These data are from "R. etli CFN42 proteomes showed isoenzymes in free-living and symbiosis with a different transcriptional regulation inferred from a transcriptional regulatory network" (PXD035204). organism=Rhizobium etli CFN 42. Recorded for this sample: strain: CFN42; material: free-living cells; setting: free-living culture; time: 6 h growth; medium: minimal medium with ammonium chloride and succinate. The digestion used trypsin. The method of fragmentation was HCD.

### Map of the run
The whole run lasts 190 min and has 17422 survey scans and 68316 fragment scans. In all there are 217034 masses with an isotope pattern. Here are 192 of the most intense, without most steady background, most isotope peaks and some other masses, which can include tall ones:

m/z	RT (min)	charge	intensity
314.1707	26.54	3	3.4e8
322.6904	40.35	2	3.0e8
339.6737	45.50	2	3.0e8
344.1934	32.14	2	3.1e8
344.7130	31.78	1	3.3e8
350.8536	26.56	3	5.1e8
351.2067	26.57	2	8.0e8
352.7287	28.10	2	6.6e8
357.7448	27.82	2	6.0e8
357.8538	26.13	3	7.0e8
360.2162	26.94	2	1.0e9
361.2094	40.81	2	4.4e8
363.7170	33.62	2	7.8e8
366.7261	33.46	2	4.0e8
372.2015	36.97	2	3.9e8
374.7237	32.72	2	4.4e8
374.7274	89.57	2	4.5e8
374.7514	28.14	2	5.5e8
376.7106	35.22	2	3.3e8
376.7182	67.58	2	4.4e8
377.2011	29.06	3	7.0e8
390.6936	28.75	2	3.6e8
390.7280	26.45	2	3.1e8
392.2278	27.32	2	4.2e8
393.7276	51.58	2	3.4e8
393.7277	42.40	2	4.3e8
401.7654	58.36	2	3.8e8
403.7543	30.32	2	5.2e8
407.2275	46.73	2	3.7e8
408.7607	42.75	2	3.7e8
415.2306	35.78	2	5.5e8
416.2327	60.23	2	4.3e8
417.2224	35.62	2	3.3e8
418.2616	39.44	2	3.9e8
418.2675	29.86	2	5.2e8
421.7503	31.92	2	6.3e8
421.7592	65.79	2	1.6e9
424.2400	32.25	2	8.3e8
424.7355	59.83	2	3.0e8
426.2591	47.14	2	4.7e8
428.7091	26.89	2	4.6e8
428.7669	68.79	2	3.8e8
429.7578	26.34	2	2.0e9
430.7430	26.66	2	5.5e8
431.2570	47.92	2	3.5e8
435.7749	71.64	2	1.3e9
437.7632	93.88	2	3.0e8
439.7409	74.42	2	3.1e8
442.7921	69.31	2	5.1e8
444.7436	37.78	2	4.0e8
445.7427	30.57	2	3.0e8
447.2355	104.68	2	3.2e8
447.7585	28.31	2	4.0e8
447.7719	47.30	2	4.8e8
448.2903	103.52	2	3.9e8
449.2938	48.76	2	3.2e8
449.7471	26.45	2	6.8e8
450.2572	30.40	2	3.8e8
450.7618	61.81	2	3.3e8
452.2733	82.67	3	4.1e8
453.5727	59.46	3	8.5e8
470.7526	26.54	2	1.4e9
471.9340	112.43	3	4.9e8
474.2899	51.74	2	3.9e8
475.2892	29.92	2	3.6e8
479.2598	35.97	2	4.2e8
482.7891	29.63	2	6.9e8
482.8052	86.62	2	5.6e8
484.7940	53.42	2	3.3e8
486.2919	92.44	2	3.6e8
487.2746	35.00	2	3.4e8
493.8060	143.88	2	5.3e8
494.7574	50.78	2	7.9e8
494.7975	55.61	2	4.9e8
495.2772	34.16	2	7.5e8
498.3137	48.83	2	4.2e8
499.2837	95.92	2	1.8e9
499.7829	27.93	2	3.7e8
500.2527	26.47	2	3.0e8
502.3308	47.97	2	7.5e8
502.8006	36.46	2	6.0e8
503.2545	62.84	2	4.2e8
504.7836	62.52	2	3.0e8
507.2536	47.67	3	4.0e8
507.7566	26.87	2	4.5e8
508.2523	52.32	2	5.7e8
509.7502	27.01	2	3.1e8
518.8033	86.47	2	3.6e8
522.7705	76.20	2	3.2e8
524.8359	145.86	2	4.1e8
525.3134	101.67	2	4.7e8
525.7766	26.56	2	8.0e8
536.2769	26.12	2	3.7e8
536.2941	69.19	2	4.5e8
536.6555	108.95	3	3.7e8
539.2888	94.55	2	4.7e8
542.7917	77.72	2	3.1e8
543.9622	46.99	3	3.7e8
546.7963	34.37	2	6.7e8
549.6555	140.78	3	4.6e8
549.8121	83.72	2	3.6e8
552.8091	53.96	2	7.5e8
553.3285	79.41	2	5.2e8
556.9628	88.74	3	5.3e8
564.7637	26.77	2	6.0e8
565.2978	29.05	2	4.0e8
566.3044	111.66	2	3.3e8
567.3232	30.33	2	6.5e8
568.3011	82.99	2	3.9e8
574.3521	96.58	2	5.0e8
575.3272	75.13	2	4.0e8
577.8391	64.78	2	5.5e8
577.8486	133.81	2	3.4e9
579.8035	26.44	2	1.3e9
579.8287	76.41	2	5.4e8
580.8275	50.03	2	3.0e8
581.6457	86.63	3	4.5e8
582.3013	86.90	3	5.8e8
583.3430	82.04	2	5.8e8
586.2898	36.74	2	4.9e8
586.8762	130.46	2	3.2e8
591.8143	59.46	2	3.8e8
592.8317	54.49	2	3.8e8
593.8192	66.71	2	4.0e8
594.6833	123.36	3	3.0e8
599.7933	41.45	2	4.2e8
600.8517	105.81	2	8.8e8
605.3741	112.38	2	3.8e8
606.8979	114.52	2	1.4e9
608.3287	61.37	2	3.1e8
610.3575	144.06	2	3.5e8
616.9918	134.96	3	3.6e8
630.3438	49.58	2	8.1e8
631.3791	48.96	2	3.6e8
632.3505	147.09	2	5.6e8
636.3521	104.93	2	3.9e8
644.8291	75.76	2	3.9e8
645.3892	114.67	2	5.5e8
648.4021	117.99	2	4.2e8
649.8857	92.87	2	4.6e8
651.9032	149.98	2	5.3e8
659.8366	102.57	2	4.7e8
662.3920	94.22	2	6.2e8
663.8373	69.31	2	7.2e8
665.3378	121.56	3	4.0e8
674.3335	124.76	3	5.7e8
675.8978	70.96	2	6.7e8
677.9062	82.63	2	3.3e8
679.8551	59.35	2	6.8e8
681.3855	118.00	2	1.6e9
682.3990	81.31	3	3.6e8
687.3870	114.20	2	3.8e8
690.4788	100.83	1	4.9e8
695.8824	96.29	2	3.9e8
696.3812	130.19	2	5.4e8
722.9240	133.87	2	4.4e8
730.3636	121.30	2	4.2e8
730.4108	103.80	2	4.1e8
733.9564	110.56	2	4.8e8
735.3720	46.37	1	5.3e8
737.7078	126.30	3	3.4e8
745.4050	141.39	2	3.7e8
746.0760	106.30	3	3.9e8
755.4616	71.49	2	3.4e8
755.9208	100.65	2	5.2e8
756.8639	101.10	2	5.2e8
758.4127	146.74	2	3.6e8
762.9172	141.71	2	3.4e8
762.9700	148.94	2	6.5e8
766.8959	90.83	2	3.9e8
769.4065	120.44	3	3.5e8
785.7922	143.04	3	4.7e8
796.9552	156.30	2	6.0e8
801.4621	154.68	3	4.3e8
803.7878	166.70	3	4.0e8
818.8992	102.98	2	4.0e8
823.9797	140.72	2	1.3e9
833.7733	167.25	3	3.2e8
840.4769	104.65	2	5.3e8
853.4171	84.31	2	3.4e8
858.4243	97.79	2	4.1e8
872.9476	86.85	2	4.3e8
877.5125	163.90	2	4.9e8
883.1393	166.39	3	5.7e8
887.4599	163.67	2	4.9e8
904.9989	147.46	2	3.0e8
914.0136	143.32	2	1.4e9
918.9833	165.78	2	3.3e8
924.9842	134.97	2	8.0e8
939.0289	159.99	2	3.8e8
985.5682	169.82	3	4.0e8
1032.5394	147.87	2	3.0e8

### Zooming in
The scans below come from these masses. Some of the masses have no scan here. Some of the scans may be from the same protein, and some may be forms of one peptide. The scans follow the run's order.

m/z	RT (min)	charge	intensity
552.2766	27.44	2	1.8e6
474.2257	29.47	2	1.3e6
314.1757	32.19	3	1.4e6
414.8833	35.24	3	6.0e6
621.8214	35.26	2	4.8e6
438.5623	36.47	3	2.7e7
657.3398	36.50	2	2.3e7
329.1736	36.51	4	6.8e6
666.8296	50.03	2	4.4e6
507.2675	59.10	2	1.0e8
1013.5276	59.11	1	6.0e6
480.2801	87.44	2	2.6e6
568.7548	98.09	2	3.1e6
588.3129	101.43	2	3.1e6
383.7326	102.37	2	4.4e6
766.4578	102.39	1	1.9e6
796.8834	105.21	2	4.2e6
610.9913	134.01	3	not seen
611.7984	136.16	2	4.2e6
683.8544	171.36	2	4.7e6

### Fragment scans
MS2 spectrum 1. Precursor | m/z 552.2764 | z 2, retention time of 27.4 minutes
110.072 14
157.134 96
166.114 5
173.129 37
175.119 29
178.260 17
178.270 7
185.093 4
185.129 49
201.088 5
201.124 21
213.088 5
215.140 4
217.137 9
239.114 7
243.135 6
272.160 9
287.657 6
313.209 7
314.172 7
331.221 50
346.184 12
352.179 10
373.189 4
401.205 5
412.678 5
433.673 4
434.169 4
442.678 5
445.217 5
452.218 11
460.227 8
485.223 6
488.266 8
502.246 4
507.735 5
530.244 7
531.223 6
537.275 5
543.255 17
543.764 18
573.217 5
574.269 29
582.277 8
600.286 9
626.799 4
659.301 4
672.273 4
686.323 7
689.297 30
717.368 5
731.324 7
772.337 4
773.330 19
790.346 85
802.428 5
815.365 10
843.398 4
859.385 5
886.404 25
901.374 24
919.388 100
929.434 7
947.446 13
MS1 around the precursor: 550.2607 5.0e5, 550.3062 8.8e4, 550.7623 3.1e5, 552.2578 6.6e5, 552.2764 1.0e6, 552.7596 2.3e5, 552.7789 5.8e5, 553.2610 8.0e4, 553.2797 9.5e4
Peaks accounted for:
m/z 175.12: y1 +R
m/z 331.22: y2 +R
m/z 287.66: y4^2 +QD
m/z 352.18: y5^2 +E
m/z 452.22: y7^2 +AE
m/z 201.12: b2 +SL
m/z 272.16: b3 +A
m/z 401.21: b4 +E
m/z 530.24: b5 +E
m/z 773.33: b7 +QD
m/z 929.43: b8 +R
m/z 313.21: y2-H2O
m/z 686.32: y5-NH3
m/z 815.37: y6-NH3
m/z 886.40: y7-NH3
m/z 173.13: a2
m/z 543.76: precursor-NH3^2
m/z 314.17: int LAE
Best candidate: SLAEEQDRR (99%)
Protein: Nucleotidyltransferase protein (RHE_CH00725, Q2KC96)

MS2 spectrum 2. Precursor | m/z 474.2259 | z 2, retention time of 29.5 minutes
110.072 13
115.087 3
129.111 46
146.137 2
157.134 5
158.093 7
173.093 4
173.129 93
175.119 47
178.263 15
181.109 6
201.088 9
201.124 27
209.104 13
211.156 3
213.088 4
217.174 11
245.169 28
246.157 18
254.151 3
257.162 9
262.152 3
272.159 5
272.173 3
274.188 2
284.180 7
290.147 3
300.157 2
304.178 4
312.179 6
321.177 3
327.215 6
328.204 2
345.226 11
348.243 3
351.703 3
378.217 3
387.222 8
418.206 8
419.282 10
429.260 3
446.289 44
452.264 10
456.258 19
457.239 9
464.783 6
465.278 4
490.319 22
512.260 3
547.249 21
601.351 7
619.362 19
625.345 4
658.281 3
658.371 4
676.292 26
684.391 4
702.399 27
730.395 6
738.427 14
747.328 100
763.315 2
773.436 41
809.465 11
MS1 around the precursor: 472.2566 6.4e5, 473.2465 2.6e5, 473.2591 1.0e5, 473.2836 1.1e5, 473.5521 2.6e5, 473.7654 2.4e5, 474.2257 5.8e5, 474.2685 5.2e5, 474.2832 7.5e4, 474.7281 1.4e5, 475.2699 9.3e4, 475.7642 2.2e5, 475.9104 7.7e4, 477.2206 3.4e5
Against scan 1, the neutral mass is about 156.10 Da lighter. The peaks in common include that scan's b2, b3 and y1.
Peaks accounted for:
m/z 175.12: y1 +R
m/z 290.15: y2 +D
m/z 418.21: y3 +Q
m/z 547.25: y4 +E
m/z 676.29: y5 +E
m/z 747.33: y6 +A
m/z 201.12: b2 +SL
m/z 272.16: b3 +A
m/z 158.09: y1-NH3
m/z 658.28: y5-H2O
m/z 254.15: b3-H2O
m/z 173.13: a2
Best candidate: SLAEEQDR (99%)
Protein: Nucleotidyltransferase protein (RHE_CH00725, Q2KC96)
Probably mixed in: HALLAEHR (2+, m/z 473.77): b2 209.10, y2 312.18, y4 512.26, y5 625.35, y6 738.43, y7 809.47

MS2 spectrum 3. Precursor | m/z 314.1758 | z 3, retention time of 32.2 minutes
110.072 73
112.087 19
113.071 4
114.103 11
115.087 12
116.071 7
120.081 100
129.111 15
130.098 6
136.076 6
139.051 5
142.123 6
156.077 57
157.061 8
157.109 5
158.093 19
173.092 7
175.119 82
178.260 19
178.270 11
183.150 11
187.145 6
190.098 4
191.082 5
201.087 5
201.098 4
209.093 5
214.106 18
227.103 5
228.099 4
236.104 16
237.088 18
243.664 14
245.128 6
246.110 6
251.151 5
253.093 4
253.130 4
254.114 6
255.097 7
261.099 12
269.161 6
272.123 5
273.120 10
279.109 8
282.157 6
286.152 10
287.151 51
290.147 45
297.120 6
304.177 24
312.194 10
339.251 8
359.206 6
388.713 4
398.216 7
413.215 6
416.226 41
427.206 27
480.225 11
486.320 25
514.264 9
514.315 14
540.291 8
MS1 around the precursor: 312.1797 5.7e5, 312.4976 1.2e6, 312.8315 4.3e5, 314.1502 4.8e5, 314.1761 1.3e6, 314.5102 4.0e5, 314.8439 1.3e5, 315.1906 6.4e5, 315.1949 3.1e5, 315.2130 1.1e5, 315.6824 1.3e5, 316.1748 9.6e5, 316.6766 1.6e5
Peaks accounted for:
m/z 175.12: y1 +R
m/z 290.15: y2 +D
m/z 427.21: y3 +H
m/z 214.11: y3^2
m/z 540.29: y4 +L
m/z 304.18: b2 +FR
m/z 514.32: b4 +PL
m/z 157.11: y1-H2O
m/z 158.09: y1-NH3
m/z 273.12: y2-NH3
m/z 388.71: y6-NH3^2
m/z 287.15: b2-NH3
m/z 486.32: a4
m/z 251.15: int LH
m/z 253.09: int HD
m/z 110.07: imm H
m/z 112.09: imm R-NH3
m/z 120.08: imm F
Best candidate: FRPLHDR (98%)
Protein: Co-chaperonin GroES (groESch1, Q2KBZ6)

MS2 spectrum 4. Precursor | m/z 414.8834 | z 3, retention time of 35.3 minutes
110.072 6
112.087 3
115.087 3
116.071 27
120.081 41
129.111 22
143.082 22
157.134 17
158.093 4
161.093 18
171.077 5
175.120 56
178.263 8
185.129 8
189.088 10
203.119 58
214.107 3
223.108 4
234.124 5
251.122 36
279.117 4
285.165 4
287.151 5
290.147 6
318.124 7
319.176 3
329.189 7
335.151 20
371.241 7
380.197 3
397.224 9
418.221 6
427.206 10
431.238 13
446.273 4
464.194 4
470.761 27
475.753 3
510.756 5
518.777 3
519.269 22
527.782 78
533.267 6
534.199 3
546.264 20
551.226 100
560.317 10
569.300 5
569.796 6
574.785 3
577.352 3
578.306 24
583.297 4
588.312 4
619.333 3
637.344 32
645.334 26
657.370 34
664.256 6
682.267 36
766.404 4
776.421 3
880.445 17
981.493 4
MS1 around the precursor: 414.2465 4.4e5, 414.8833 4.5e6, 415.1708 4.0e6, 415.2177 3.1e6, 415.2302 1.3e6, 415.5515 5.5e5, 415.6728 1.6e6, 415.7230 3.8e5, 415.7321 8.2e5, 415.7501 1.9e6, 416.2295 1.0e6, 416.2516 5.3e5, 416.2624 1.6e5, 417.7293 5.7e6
Against scan 3, the neutral mass is about 302.12 Da heavier. Shared peaks include that scan's y1, y2, y3 and y3^2.
Peaks accounted for:
m/z 175.12: y1 +R
m/z 290.15: y2 +D
m/z 427.21: y3 +H
m/z 214.11: y3^2
m/z 637.34: y5 +PL
m/z 319.18: y5^2
m/z 397.22: y6^2 +R
m/z 470.76: y7^2 +F
m/z 527.78: y8^2 +N
m/z 578.31: y9^2 +T
m/z 189.09: b2 +ST
m/z 158.09: y1-NH3
m/z 619.33: y5-H2O
m/z 776.42: y6-NH3
m/z 518.78: y8-H2O^2
m/z 519.27: y8-NH3^2
m/z 569.30: y9-H2O^2
m/z 569.80: y9-NH3^2
m/z 171.08: b2-H2O
m/z 161.09: a2
m/z 418.22: int NFR
m/z 110.07: imm H
m/z 112.09: imm R-NH3
m/z 120.08: imm F
Best candidate: STNFRPLHDR (99%)
Protein: Co-chaperonin GroES (groESch1, Q2KBZ6)

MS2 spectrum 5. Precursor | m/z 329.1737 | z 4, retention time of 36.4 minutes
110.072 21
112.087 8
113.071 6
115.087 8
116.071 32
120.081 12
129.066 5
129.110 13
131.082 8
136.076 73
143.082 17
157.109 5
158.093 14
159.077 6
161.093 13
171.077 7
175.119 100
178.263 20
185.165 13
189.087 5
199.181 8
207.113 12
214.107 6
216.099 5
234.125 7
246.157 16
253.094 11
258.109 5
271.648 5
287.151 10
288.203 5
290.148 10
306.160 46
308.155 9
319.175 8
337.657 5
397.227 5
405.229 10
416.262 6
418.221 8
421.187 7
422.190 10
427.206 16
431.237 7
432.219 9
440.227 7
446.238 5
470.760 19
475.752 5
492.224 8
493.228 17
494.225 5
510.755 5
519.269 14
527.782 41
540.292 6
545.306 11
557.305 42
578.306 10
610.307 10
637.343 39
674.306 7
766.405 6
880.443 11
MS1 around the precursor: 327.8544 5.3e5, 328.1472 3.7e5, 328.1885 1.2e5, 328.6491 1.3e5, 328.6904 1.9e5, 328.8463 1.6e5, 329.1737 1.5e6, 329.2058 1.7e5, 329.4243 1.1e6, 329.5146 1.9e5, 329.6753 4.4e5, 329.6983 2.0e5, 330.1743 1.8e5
Against scan 4, this peptide measures about 71.04 Da heavier. Shared peaks include that scan's y3, y3^2, y5, y5^2, y6^2, y7^2, y8^2 and y9^2.
Peaks accounted for:
m/z 175.12: y1 +R
m/z 290.15: y2 +D
m/z 427.21: y3 +H
m/z 214.11: y3^2
m/z 540.29: y4 +L
m/z 637.34: y5 +P
m/z 319.18: y5^2
m/z 397.23: y6^2 +R
m/z 470.76: y7^2 +F
m/z 527.78: y8^2 +N
m/z 578.31: y9^2 +T
m/z 159.08: b2 +AS
m/z 157.11: y1-H2O
m/z 158.09: y1-NH3
m/z 519.27: y8-NH3^2
m/z 131.08: a2
m/z 418.22: int NFR
m/z 110.07: imm H
m/z 112.09: imm R-NH3
m/z 120.08: imm F
Best candidate: ASTNFRPLHDR (99%)
Protein: Co-chaperonin GroES (groESch1, Q2KBZ6)

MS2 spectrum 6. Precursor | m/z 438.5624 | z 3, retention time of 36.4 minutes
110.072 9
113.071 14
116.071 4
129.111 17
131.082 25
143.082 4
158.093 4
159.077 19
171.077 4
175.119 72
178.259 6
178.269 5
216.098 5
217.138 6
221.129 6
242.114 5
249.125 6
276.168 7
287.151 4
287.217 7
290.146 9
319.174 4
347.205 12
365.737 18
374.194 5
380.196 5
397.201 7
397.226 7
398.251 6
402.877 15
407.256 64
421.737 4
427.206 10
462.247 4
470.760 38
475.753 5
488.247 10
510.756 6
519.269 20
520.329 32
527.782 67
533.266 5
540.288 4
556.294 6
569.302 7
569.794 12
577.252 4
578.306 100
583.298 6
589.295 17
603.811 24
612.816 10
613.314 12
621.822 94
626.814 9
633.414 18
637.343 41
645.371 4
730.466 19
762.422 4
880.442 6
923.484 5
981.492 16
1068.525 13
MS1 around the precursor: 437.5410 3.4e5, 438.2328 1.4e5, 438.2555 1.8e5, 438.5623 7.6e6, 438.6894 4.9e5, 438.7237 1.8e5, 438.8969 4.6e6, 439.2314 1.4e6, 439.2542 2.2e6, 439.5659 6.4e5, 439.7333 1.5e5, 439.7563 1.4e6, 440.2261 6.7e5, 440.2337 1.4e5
The same neutral mass as scan 5, in a different charge state and at about the same time. The peaks in common include that scan's y3, y4, y5, y5^2, y6^2, y7^2, y8^2 and y9^2.
Peaks accounted for:
m/z 175.12: y1 +R
m/z 290.15: y2 +D
m/z 427.21: y3 +H
m/z 540.29: y4 +L
m/z 637.34: y5 +P
m/z 319.17: y5^2
m/z 397.23: y6^2 +R
m/z 470.76: y7^2 +F
m/z 527.78: y8^2 +N
m/z 578.31: y9^2 +T
m/z 621.82: y10^2 +S
m/z 159.08: b2 +AS
m/z 158.09: y1-NH3
m/z 923.48: y7-NH3
m/z 462.25: y7-NH3^2
m/z 519.27: y8-NH3^2
m/z 569.30: y9-H2O^2
m/z 569.79: y9-NH3^2
m/z 612.82: y10-H2O^2
m/z 613.31: y10-NH3^2
m/z 242.11: b3-H2O
m/z 131.08: a2
m/z 216.10: int TN
m/z 110.07: imm H
Best candidate: ASTNFRPLHDR (99%)
Protein: Co-chaperonin GroES (groESch1, Q2KBZ6)

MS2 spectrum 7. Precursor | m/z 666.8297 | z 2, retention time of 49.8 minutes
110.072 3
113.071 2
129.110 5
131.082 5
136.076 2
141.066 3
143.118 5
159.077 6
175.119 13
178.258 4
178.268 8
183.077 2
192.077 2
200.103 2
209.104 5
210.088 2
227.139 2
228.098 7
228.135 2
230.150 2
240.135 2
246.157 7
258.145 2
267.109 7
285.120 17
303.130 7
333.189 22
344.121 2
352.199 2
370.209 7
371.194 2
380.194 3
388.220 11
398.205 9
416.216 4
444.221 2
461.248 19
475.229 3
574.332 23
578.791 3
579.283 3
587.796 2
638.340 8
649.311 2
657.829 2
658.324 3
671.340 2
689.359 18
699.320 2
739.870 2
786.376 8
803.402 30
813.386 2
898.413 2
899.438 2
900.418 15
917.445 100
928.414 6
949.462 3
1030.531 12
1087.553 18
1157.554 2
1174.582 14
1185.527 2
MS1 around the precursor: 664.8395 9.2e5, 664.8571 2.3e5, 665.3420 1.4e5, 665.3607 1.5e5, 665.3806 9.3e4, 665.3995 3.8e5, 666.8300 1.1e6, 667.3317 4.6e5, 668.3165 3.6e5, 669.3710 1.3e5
Peaks accounted for:
m/z 175.12: y1 +R
m/z 246.16: y2 +A
m/z 333.19: y3 +S
m/z 461.25: y4 +Q
m/z 574.33: y5 +L
m/z 689.36: y6 +D
m/z 803.40: y7 +N
m/z 917.45: y8 +N
m/z 1030.53: y9 +I
m/z 1087.55: y10 +G
m/z 1174.58: y11 +S
m/z 587.80: y11^2
m/z 159.08: b2 +GT
m/z 303.13: b4 +SG
m/z 416.22: b5 +I
m/z 444.22: y4-NH3
m/z 786.38: y7-NH3
m/z 899.44: y8-H2O
m/z 900.42: y8-NH3
m/z 1157.55: y11-NH3
m/z 578.79: y11-H2O^2
m/z 579.28: y11-NH3^2
m/z 141.07: b2-H2O
m/z 228.10: b3-H2O
m/z 285.12: b4-H2O
m/z 398.21: b5-H2O
m/z 131.08: a2
m/z 388.22: a5
m/z 657.83: precursor-H2O^2
m/z 658.32: precursor-NH3^2
m/z 228.14: int IN
m/z 240.14: int SGI-H2O
m/z 258.15: int SGI
m/z 344.12: int NND
Best candidate: GTSGINNDLQSAR (99%)
Protein: Hypothetical conserved protein (RHE_CH03082, Q2K5N8)

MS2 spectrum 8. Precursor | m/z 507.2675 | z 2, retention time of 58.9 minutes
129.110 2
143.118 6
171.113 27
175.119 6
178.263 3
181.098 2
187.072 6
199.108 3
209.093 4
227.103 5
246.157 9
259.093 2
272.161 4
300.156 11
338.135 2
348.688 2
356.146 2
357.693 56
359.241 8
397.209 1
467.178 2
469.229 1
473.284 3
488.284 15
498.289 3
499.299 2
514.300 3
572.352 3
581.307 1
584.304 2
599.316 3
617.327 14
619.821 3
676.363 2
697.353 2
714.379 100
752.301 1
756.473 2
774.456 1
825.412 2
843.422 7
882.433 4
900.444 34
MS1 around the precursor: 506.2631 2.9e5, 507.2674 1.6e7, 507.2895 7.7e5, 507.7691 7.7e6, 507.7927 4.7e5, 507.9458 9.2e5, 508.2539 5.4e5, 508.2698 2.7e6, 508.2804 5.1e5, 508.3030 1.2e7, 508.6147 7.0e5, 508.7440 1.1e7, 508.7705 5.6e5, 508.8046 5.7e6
Peaks accounted for:
m/z 175.12: y1 +R
m/z 246.16: y2 +A
m/z 359.24: y3 +I
m/z 488.28: y4 +E
m/z 617.33: y5 +E
m/z 714.38: y6 +P
m/z 357.69: y6^2
m/z 843.42: y7 +E
m/z 900.44: y8 +G
m/z 171.11: b2 +LG
m/z 300.16: b3 +E
m/z 397.21: b4 +P
m/z 599.32: y5-H2O
m/z 697.35: y6-NH3
m/z 348.69: y6-H2O^2
m/z 825.41: y7-H2O
m/z 882.43: y8-H2O
m/z 143.12: a2
m/z 272.16: a3
m/z 187.07: int GE
m/z 199.11: int EP-CO
m/z 209.09: int EP-H2O
m/z 227.10: int EP
m/z 259.09: int EE
m/z 338.14: int EPE-H2O
m/z 356.15: int EPE
m/z 469.23: int PEEI
Best candidate: LGEPEEIAR (99%)
Protein: Acetoacetyl-CoA reductase protein (phbB, Q2K323)

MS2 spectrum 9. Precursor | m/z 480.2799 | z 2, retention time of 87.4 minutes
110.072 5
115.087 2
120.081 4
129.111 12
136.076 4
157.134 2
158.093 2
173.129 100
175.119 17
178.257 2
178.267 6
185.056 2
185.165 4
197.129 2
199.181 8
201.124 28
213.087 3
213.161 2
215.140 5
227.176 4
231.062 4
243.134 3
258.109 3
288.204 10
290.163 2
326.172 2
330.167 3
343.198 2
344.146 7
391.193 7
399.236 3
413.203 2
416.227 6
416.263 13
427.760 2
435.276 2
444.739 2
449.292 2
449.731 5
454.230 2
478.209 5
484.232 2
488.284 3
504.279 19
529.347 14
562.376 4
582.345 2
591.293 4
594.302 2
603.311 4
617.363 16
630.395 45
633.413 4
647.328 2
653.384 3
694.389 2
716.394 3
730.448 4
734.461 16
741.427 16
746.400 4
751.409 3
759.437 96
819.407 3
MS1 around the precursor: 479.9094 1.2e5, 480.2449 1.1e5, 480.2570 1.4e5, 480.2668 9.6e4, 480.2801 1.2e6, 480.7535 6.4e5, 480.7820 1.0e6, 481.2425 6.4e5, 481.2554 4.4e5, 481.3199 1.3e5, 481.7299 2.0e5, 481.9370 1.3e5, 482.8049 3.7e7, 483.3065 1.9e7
Peaks accounted for:
m/z 175.12: y1 +R
m/z 288.20: y2 +L
m/z 416.26: y3 +Q
m/z 529.35: y4 +L
m/z 630.40: y5 +T
m/z 759.44: y6 +E
m/z 201.12: b2 +SL
m/z 330.17: b3 +E
m/z 158.09: y1-NH3
m/z 399.24: y3-NH3
m/z 741.43: y6-H2O
m/z 427.76: y7-H2O^2
m/z 413.20: b4-H2O
m/z 173.13: a2
m/z 197.13: int TL-H2O
m/z 215.14: int TL
m/z 243.13: int LE
m/z 343.20: int TLQ
Best candidate: SLETLQLR (99%)
Protein: Cystathionine gamma-synthase protein (mdeAf, Q2JZS3)

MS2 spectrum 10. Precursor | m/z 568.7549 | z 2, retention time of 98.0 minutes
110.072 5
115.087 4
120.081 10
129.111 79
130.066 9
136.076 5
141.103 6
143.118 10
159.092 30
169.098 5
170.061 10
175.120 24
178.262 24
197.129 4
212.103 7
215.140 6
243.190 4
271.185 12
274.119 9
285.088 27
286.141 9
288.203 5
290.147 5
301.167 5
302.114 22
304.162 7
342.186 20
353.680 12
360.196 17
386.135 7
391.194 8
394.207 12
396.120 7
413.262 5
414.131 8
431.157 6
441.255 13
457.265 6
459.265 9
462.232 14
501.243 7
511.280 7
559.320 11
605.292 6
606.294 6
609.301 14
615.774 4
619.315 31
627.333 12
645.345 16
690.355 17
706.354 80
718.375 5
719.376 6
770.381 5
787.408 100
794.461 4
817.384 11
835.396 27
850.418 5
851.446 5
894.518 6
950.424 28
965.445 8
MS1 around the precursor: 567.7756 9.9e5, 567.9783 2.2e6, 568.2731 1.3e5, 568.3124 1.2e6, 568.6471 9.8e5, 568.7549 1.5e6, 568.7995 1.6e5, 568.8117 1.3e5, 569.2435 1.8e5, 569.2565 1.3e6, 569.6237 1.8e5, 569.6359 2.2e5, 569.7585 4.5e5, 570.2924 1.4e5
Peaks accounted for:
m/z 175.12: y1 +R
m/z 290.15: y2 +D
m/z 391.19: y3 +T
m/z 462.23: y4 +A
m/z 609.30: y5 +F
m/z 706.35: y6 +P
m/z 353.68: y6^2
m/z 835.40: y7 +E
m/z 950.42: y8 +D
m/z 302.11: b2 +WD
m/z 431.16: b3 +E
m/z 817.38: y7-H2O
m/z 274.12: a2
m/z 120.08: imm F
m/z 159.09: imm W
Best candidate: WDEPFATDR (99%)
Protein: Hypothetical conserved protein (RHE_PE00086, Q2K079)

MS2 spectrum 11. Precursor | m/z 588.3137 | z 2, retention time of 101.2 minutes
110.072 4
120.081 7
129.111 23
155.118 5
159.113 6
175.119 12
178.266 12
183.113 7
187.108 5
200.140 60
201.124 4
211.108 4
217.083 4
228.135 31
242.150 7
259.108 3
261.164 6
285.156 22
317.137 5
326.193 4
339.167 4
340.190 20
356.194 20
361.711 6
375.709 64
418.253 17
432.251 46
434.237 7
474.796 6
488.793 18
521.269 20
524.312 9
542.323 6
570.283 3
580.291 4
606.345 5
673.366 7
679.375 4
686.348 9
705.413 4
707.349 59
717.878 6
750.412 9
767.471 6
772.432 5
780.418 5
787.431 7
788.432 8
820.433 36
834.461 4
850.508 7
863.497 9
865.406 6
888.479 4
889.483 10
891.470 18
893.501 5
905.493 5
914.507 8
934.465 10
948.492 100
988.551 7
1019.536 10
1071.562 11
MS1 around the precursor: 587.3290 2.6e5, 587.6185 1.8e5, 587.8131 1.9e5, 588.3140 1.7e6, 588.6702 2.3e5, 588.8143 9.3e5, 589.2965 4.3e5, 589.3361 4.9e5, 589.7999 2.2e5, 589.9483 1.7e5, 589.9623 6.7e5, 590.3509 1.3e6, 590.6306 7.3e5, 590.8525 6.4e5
Peaks accounted for:
m/z 175.12: y1 +R
m/z 434.24: y4 +GTT
m/z 521.27: y5 +S
m/z 707.35: y6 +W
m/z 820.43: y7 +I
m/z 891.47: y8 +A
m/z 948.49: y9 +G
m/z 228.14: b2 +NL
m/z 285.16: b3 +G
m/z 356.19: b4 +A
m/z 211.11: b2-NH3
m/z 339.17: b4-NH3
m/z 200.14: a2
m/z 242.15: int LGA
Best candidate: NLGAIWSGTTR (99%)
Protein: Hypothetical conserved protein (RHE_CH03082, Q2K5N8)

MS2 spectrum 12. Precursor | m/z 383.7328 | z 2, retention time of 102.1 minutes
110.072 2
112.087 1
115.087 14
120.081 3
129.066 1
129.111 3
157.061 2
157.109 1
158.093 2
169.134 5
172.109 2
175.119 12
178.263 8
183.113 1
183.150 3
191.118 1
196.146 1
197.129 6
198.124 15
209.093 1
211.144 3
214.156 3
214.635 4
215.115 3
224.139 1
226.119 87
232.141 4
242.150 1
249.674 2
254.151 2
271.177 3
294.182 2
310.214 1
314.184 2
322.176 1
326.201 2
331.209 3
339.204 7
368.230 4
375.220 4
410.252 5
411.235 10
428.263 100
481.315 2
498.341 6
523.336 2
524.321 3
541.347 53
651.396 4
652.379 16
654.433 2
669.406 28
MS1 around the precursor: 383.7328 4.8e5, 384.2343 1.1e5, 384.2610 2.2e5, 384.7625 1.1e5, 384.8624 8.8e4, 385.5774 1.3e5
Peaks accounted for:
m/z 175.12: y1 +R
m/z 232.14: y2 +G
m/z 331.21: y3 +V
m/z 428.26: y4 +P
m/z 214.64: y4^2
m/z 541.35: y5 +I
m/z 271.18: y5^2
m/z 669.41: y6 +Q
m/z 226.12: b2 +PQ
m/z 339.20: b3 +I
m/z 157.11: y1-H2O
m/z 158.09: y1-NH3
m/z 215.12: y2-NH3
m/z 314.18: y3-NH3
m/z 410.25: y4-H2O
m/z 411.24: y4-NH3
m/z 524.32: y5-NH3
m/z 652.38: y6-NH3
m/z 209.09: b2-NH3
m/z 322.18: b3-NH3
m/z 198.12: a2
m/z 375.22: precursor-NH3^2
m/z 169.13: int PV-CO
m/z 183.15: int IP-CO
m/z 197.13: int PV
m/z 211.14: int IP
m/z 214.16: int QI-CO
m/z 242.15: int QI
m/z 254.15: int PVG
m/z 310.21: int IPV
m/z 112.09: imm R-NH3
Best candidate: PQIPVGR (99%)
Protein: Acetoacetyl-CoA reductase protein (phbB, Q2K323)

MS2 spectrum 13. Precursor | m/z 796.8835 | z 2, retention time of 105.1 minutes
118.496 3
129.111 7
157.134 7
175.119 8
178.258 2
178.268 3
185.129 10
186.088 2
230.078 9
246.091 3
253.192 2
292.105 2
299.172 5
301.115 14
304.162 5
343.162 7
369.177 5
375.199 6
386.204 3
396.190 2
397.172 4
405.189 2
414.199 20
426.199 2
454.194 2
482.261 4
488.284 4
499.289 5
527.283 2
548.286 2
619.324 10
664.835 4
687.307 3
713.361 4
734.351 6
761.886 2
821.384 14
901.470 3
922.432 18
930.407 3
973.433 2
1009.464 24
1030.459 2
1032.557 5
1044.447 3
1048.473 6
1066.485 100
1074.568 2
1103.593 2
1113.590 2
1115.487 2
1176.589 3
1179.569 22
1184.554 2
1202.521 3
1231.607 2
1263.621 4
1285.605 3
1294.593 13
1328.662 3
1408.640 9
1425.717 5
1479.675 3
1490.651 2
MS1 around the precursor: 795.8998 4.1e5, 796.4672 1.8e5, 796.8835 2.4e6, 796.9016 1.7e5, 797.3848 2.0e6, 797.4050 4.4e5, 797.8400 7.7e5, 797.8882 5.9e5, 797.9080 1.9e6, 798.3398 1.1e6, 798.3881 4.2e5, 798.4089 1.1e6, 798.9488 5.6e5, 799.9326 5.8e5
Peaks accounted for:
m/z 175.12: y1 +R
m/z 304.16: y2 +E
m/z 375.20: y3 +A
m/z 488.28: y4 +L
m/z 619.32: y5 +M
m/z 734.35: y6 +D
m/z 821.38: y7 +S
m/z 922.43: y8 +T
m/z 1009.46: y9 +S
m/z 1066.49: y10 +G
m/z 1179.57: y11 +L
m/z 1294.59: y12 +D
m/z 1408.64: y13 +N
m/z 1479.68: y14 +A
m/z 185.13: b2 +IA
m/z 299.17: b3 +N
m/z 414.20: b4 +D
m/z 527.28: b5 +L
m/z 1048.47: y10-H2O
m/z 396.19: b4-H2O
m/z 397.17: b4-NH3
m/z 157.13: a2
m/z 386.20: a4
m/z 499.29: a5
m/z 186.09: int AN
m/z 230.08: int ND
m/z 301.12: int AND
m/z 343.16: int NDL
Best candidate: IANDLGSTSDMLAER (99%)
Protein: Hypothetical conserved protein (RHE_CH03082, Q2K5N8)
Probably mixed in: MNFSANGWGNPDER (2+, m/z 797.84): b2 246.09, y6 687.31, y8 930.41, y9 1044.45, y10 1115.49, y11 1202.52

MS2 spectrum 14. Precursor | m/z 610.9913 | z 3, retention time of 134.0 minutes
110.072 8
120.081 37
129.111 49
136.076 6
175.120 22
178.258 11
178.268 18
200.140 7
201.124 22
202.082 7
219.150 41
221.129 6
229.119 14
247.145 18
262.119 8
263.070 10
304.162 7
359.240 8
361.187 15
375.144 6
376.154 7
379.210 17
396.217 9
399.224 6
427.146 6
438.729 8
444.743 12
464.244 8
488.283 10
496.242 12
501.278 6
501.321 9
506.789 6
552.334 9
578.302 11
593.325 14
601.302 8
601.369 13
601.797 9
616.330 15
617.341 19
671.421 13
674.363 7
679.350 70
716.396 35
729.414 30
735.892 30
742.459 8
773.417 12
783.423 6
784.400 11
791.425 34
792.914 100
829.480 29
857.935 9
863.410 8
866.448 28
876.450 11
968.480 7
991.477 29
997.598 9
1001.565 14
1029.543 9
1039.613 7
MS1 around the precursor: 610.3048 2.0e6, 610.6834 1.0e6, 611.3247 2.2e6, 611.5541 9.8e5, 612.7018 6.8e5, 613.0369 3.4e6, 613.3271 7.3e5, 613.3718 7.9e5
Peaks accounted for:
m/z 175.12: y1 +R
m/z 617.34: y5
m/z 1029.54: y9
m/z 593.33: y10^2 +R
m/z 679.35: y12^2 +GD
m/z 735.89: y13^2 +I
m/z 792.91: y14^2 +N
m/z 866.45: y15^2 +F
m/z 247.15: b2 +VF
m/z 361.19: b3 +N
m/z 506.79: b9^2
m/z 857.94: y15-NH3^2
m/z 219.15: a2
m/z 201.12: int IS
m/z 229.12: int DI
m/z 262.12: int FN
m/z 120.08: imm F
Best candidate: VFNIGDRPISDIMTPR (99%)
Protein: Probable hemolysin protein (RHE_CH02715, Q2K6Q0)

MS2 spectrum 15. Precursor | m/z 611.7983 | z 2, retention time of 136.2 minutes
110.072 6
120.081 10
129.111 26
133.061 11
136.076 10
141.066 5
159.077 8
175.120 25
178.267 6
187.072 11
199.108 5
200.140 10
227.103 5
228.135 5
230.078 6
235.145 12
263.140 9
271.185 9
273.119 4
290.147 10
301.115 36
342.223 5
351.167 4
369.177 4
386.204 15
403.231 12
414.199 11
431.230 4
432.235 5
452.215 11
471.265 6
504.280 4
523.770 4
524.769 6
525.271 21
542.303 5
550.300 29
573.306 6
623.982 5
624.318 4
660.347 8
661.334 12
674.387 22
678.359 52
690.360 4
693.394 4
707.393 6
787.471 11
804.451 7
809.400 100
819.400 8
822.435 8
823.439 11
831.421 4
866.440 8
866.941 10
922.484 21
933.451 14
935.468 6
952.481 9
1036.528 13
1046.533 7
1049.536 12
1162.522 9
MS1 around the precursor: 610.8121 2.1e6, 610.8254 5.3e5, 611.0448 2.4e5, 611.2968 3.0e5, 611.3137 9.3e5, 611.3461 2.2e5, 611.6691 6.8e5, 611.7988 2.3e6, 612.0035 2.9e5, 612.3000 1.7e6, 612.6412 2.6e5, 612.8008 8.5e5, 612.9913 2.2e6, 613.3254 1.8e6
Peaks accounted for:
m/z 175.12: y1 +R
m/z 290.15: y2 +D
m/z 403.23: y3 +I
m/z 550.30: y4 +F
m/z 678.36: y5 +Q
m/z 809.40: y6 +M
m/z 922.48: y7 +L
m/z 1036.53: y8 +N
m/z 187.07: b2 +AD
m/z 301.12: b3 +N
m/z 414.20: b4 +L
m/z 933.45: b8
m/z 386.20: y3-NH3
m/z 660.35: y5-H2O
m/z 661.33: y5-NH3
m/z 159.08: a2
m/z 273.12: a3
m/z 200.14: int NL-CO
m/z 228.14: int NL
m/z 230.08: int DN
m/z 120.08: imm F
Best candidate: ADNLMQFIDR (99%)
Protein: Hypothetical conserved protein (RHE_CH03082, Q2K5N8)

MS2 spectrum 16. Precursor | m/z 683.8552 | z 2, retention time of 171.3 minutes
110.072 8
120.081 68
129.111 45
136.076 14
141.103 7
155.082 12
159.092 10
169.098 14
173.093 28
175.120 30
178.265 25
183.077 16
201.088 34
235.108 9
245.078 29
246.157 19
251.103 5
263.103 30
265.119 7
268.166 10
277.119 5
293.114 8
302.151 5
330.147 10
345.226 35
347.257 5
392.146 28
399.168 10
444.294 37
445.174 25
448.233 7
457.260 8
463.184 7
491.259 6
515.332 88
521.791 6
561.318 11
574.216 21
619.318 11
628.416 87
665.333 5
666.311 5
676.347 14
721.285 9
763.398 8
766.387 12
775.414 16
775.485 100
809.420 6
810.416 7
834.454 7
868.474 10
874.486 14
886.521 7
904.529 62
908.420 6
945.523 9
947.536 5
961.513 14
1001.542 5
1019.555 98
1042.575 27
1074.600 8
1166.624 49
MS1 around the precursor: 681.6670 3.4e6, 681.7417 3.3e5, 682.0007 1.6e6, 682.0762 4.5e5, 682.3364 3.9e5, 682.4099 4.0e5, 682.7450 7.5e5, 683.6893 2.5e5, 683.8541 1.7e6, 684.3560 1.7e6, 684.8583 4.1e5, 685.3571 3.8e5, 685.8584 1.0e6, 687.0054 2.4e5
Peaks accounted for:
m/z 175.12: y1 +R
m/z 246.16: y2 +A
m/z 345.23: y3 +V
m/z 444.29: y4 +V
m/z 515.33: y5 +A
m/z 628.42: y6 +L
m/z 775.49: y7 +F
m/z 904.53: y8 +E
m/z 1019.56: y9 +D
m/z 1166.62: y10 +F
m/z 201.09: b2 +EA
m/z 463.18: b4 +FD
m/z 886.52: y8-H2O
m/z 1001.54: y9-H2O
m/z 183.08: b2-H2O
m/z 330.15: b3-H2O
m/z 445.17: b4-H2O
m/z 574.22: b5-H2O
m/z 721.29: b6-H2O
m/z 173.09: a2
m/z 235.11: int FD-CO
m/z 245.08: int DE
m/z 263.10: int FD
m/z 277.12: int EF
m/z 392.15: int FDE
m/z 120.08: imm F
Best candidate: EAFDEFLAVVAR (99%)
Protein: Hypothetical conserved protein (RHE_PE00086, Q2K079)
Probably mixed in: VLM[+15.9949]QDFTGVPAVVDLAAMR (3+, m/z 683.69): y4 448.23, y5 561.32, y6 676.35, y7 775.41, y8 874.49, b8 908.42, y9 945.52, y10 1042.58

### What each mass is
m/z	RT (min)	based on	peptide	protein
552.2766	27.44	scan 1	SLAEEQDRR	Nucleotidyltransferase protein (Q2KC96)
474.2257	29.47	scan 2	SLAEEQDR	Nucleotidyltransferase protein (Q2KC96)
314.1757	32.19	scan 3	FRPLHDR	groESch1
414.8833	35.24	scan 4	STNFRPLHDR	groESch1
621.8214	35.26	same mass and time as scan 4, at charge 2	STNFRPLHDR	groESch1
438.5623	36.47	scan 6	ASTNFRPLHDR	groESch1
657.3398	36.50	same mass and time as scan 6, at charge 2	ASTNFRPLHDR	groESch1
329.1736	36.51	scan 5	ASTNFRPLHDR	groESch1
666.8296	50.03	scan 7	GTSGINNDLQSAR	Hypothetical conserved protein (Q2K5N8)
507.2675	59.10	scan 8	LGEPEEIAR	phbB
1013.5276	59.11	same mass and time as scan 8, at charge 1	LGEPEEIAR	phbB
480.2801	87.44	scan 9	SLETLQLR	mdeAf
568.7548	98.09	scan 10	WDEPFATDR	Hypothetical conserved protein (Q2K079)
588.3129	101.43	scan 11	NLGAIWSGTTR	Hypothetical conserved protein (Q2K5N8)
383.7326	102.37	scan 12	PQIPVGR	phbB
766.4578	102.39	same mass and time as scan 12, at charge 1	PQIPVGR	phbB
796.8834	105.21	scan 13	IANDLGSTSDMLAER	Hypothetical conserved protein (Q2K5N8)
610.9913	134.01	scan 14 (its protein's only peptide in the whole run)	VFNIGDRPISDIMTPR	Probable hemolysin protein (Q2K6Q0) (rests on one peptide)
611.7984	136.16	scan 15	ADNLMQFIDR	Hypothetical conserved protein (Q2K5N8)
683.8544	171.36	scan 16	EAFDEFLAVVAR	Hypothetical conserved protein (Q2K079)

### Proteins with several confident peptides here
- Scans 1 and 2: 2 peptides of Nucleotidyltransferase protein (RHE_CH00725, Q2KC96). These scans cover residues 251-259 of its 328 residues.
- Scans 3, 4, 5 and 6: 3 peptides of Co-chaperonin GroES (groESch1, Q2KBZ6). These scans cover residues 2-12 of its 98 residues.
- Scans 7, 11, 13 and 15: 4 peptides of Hypothetical conserved protein (RHE_CH03082, Q2K5N8). These scans cover residues 182-194, 246-270 and 316-326 of its 376 residues.
- Scans 8 and 12: 2 peptides of Acetoacetyl-CoA reductase protein (phbB, Q2K323). These scans cover residues 199-214 of its 241 residues.
- Scans 10 and 16: 2 peptides of Hypothetical conserved protein (RHE_PE00086, Q2K079). These scans cover residues 51-71 of its 86 residues.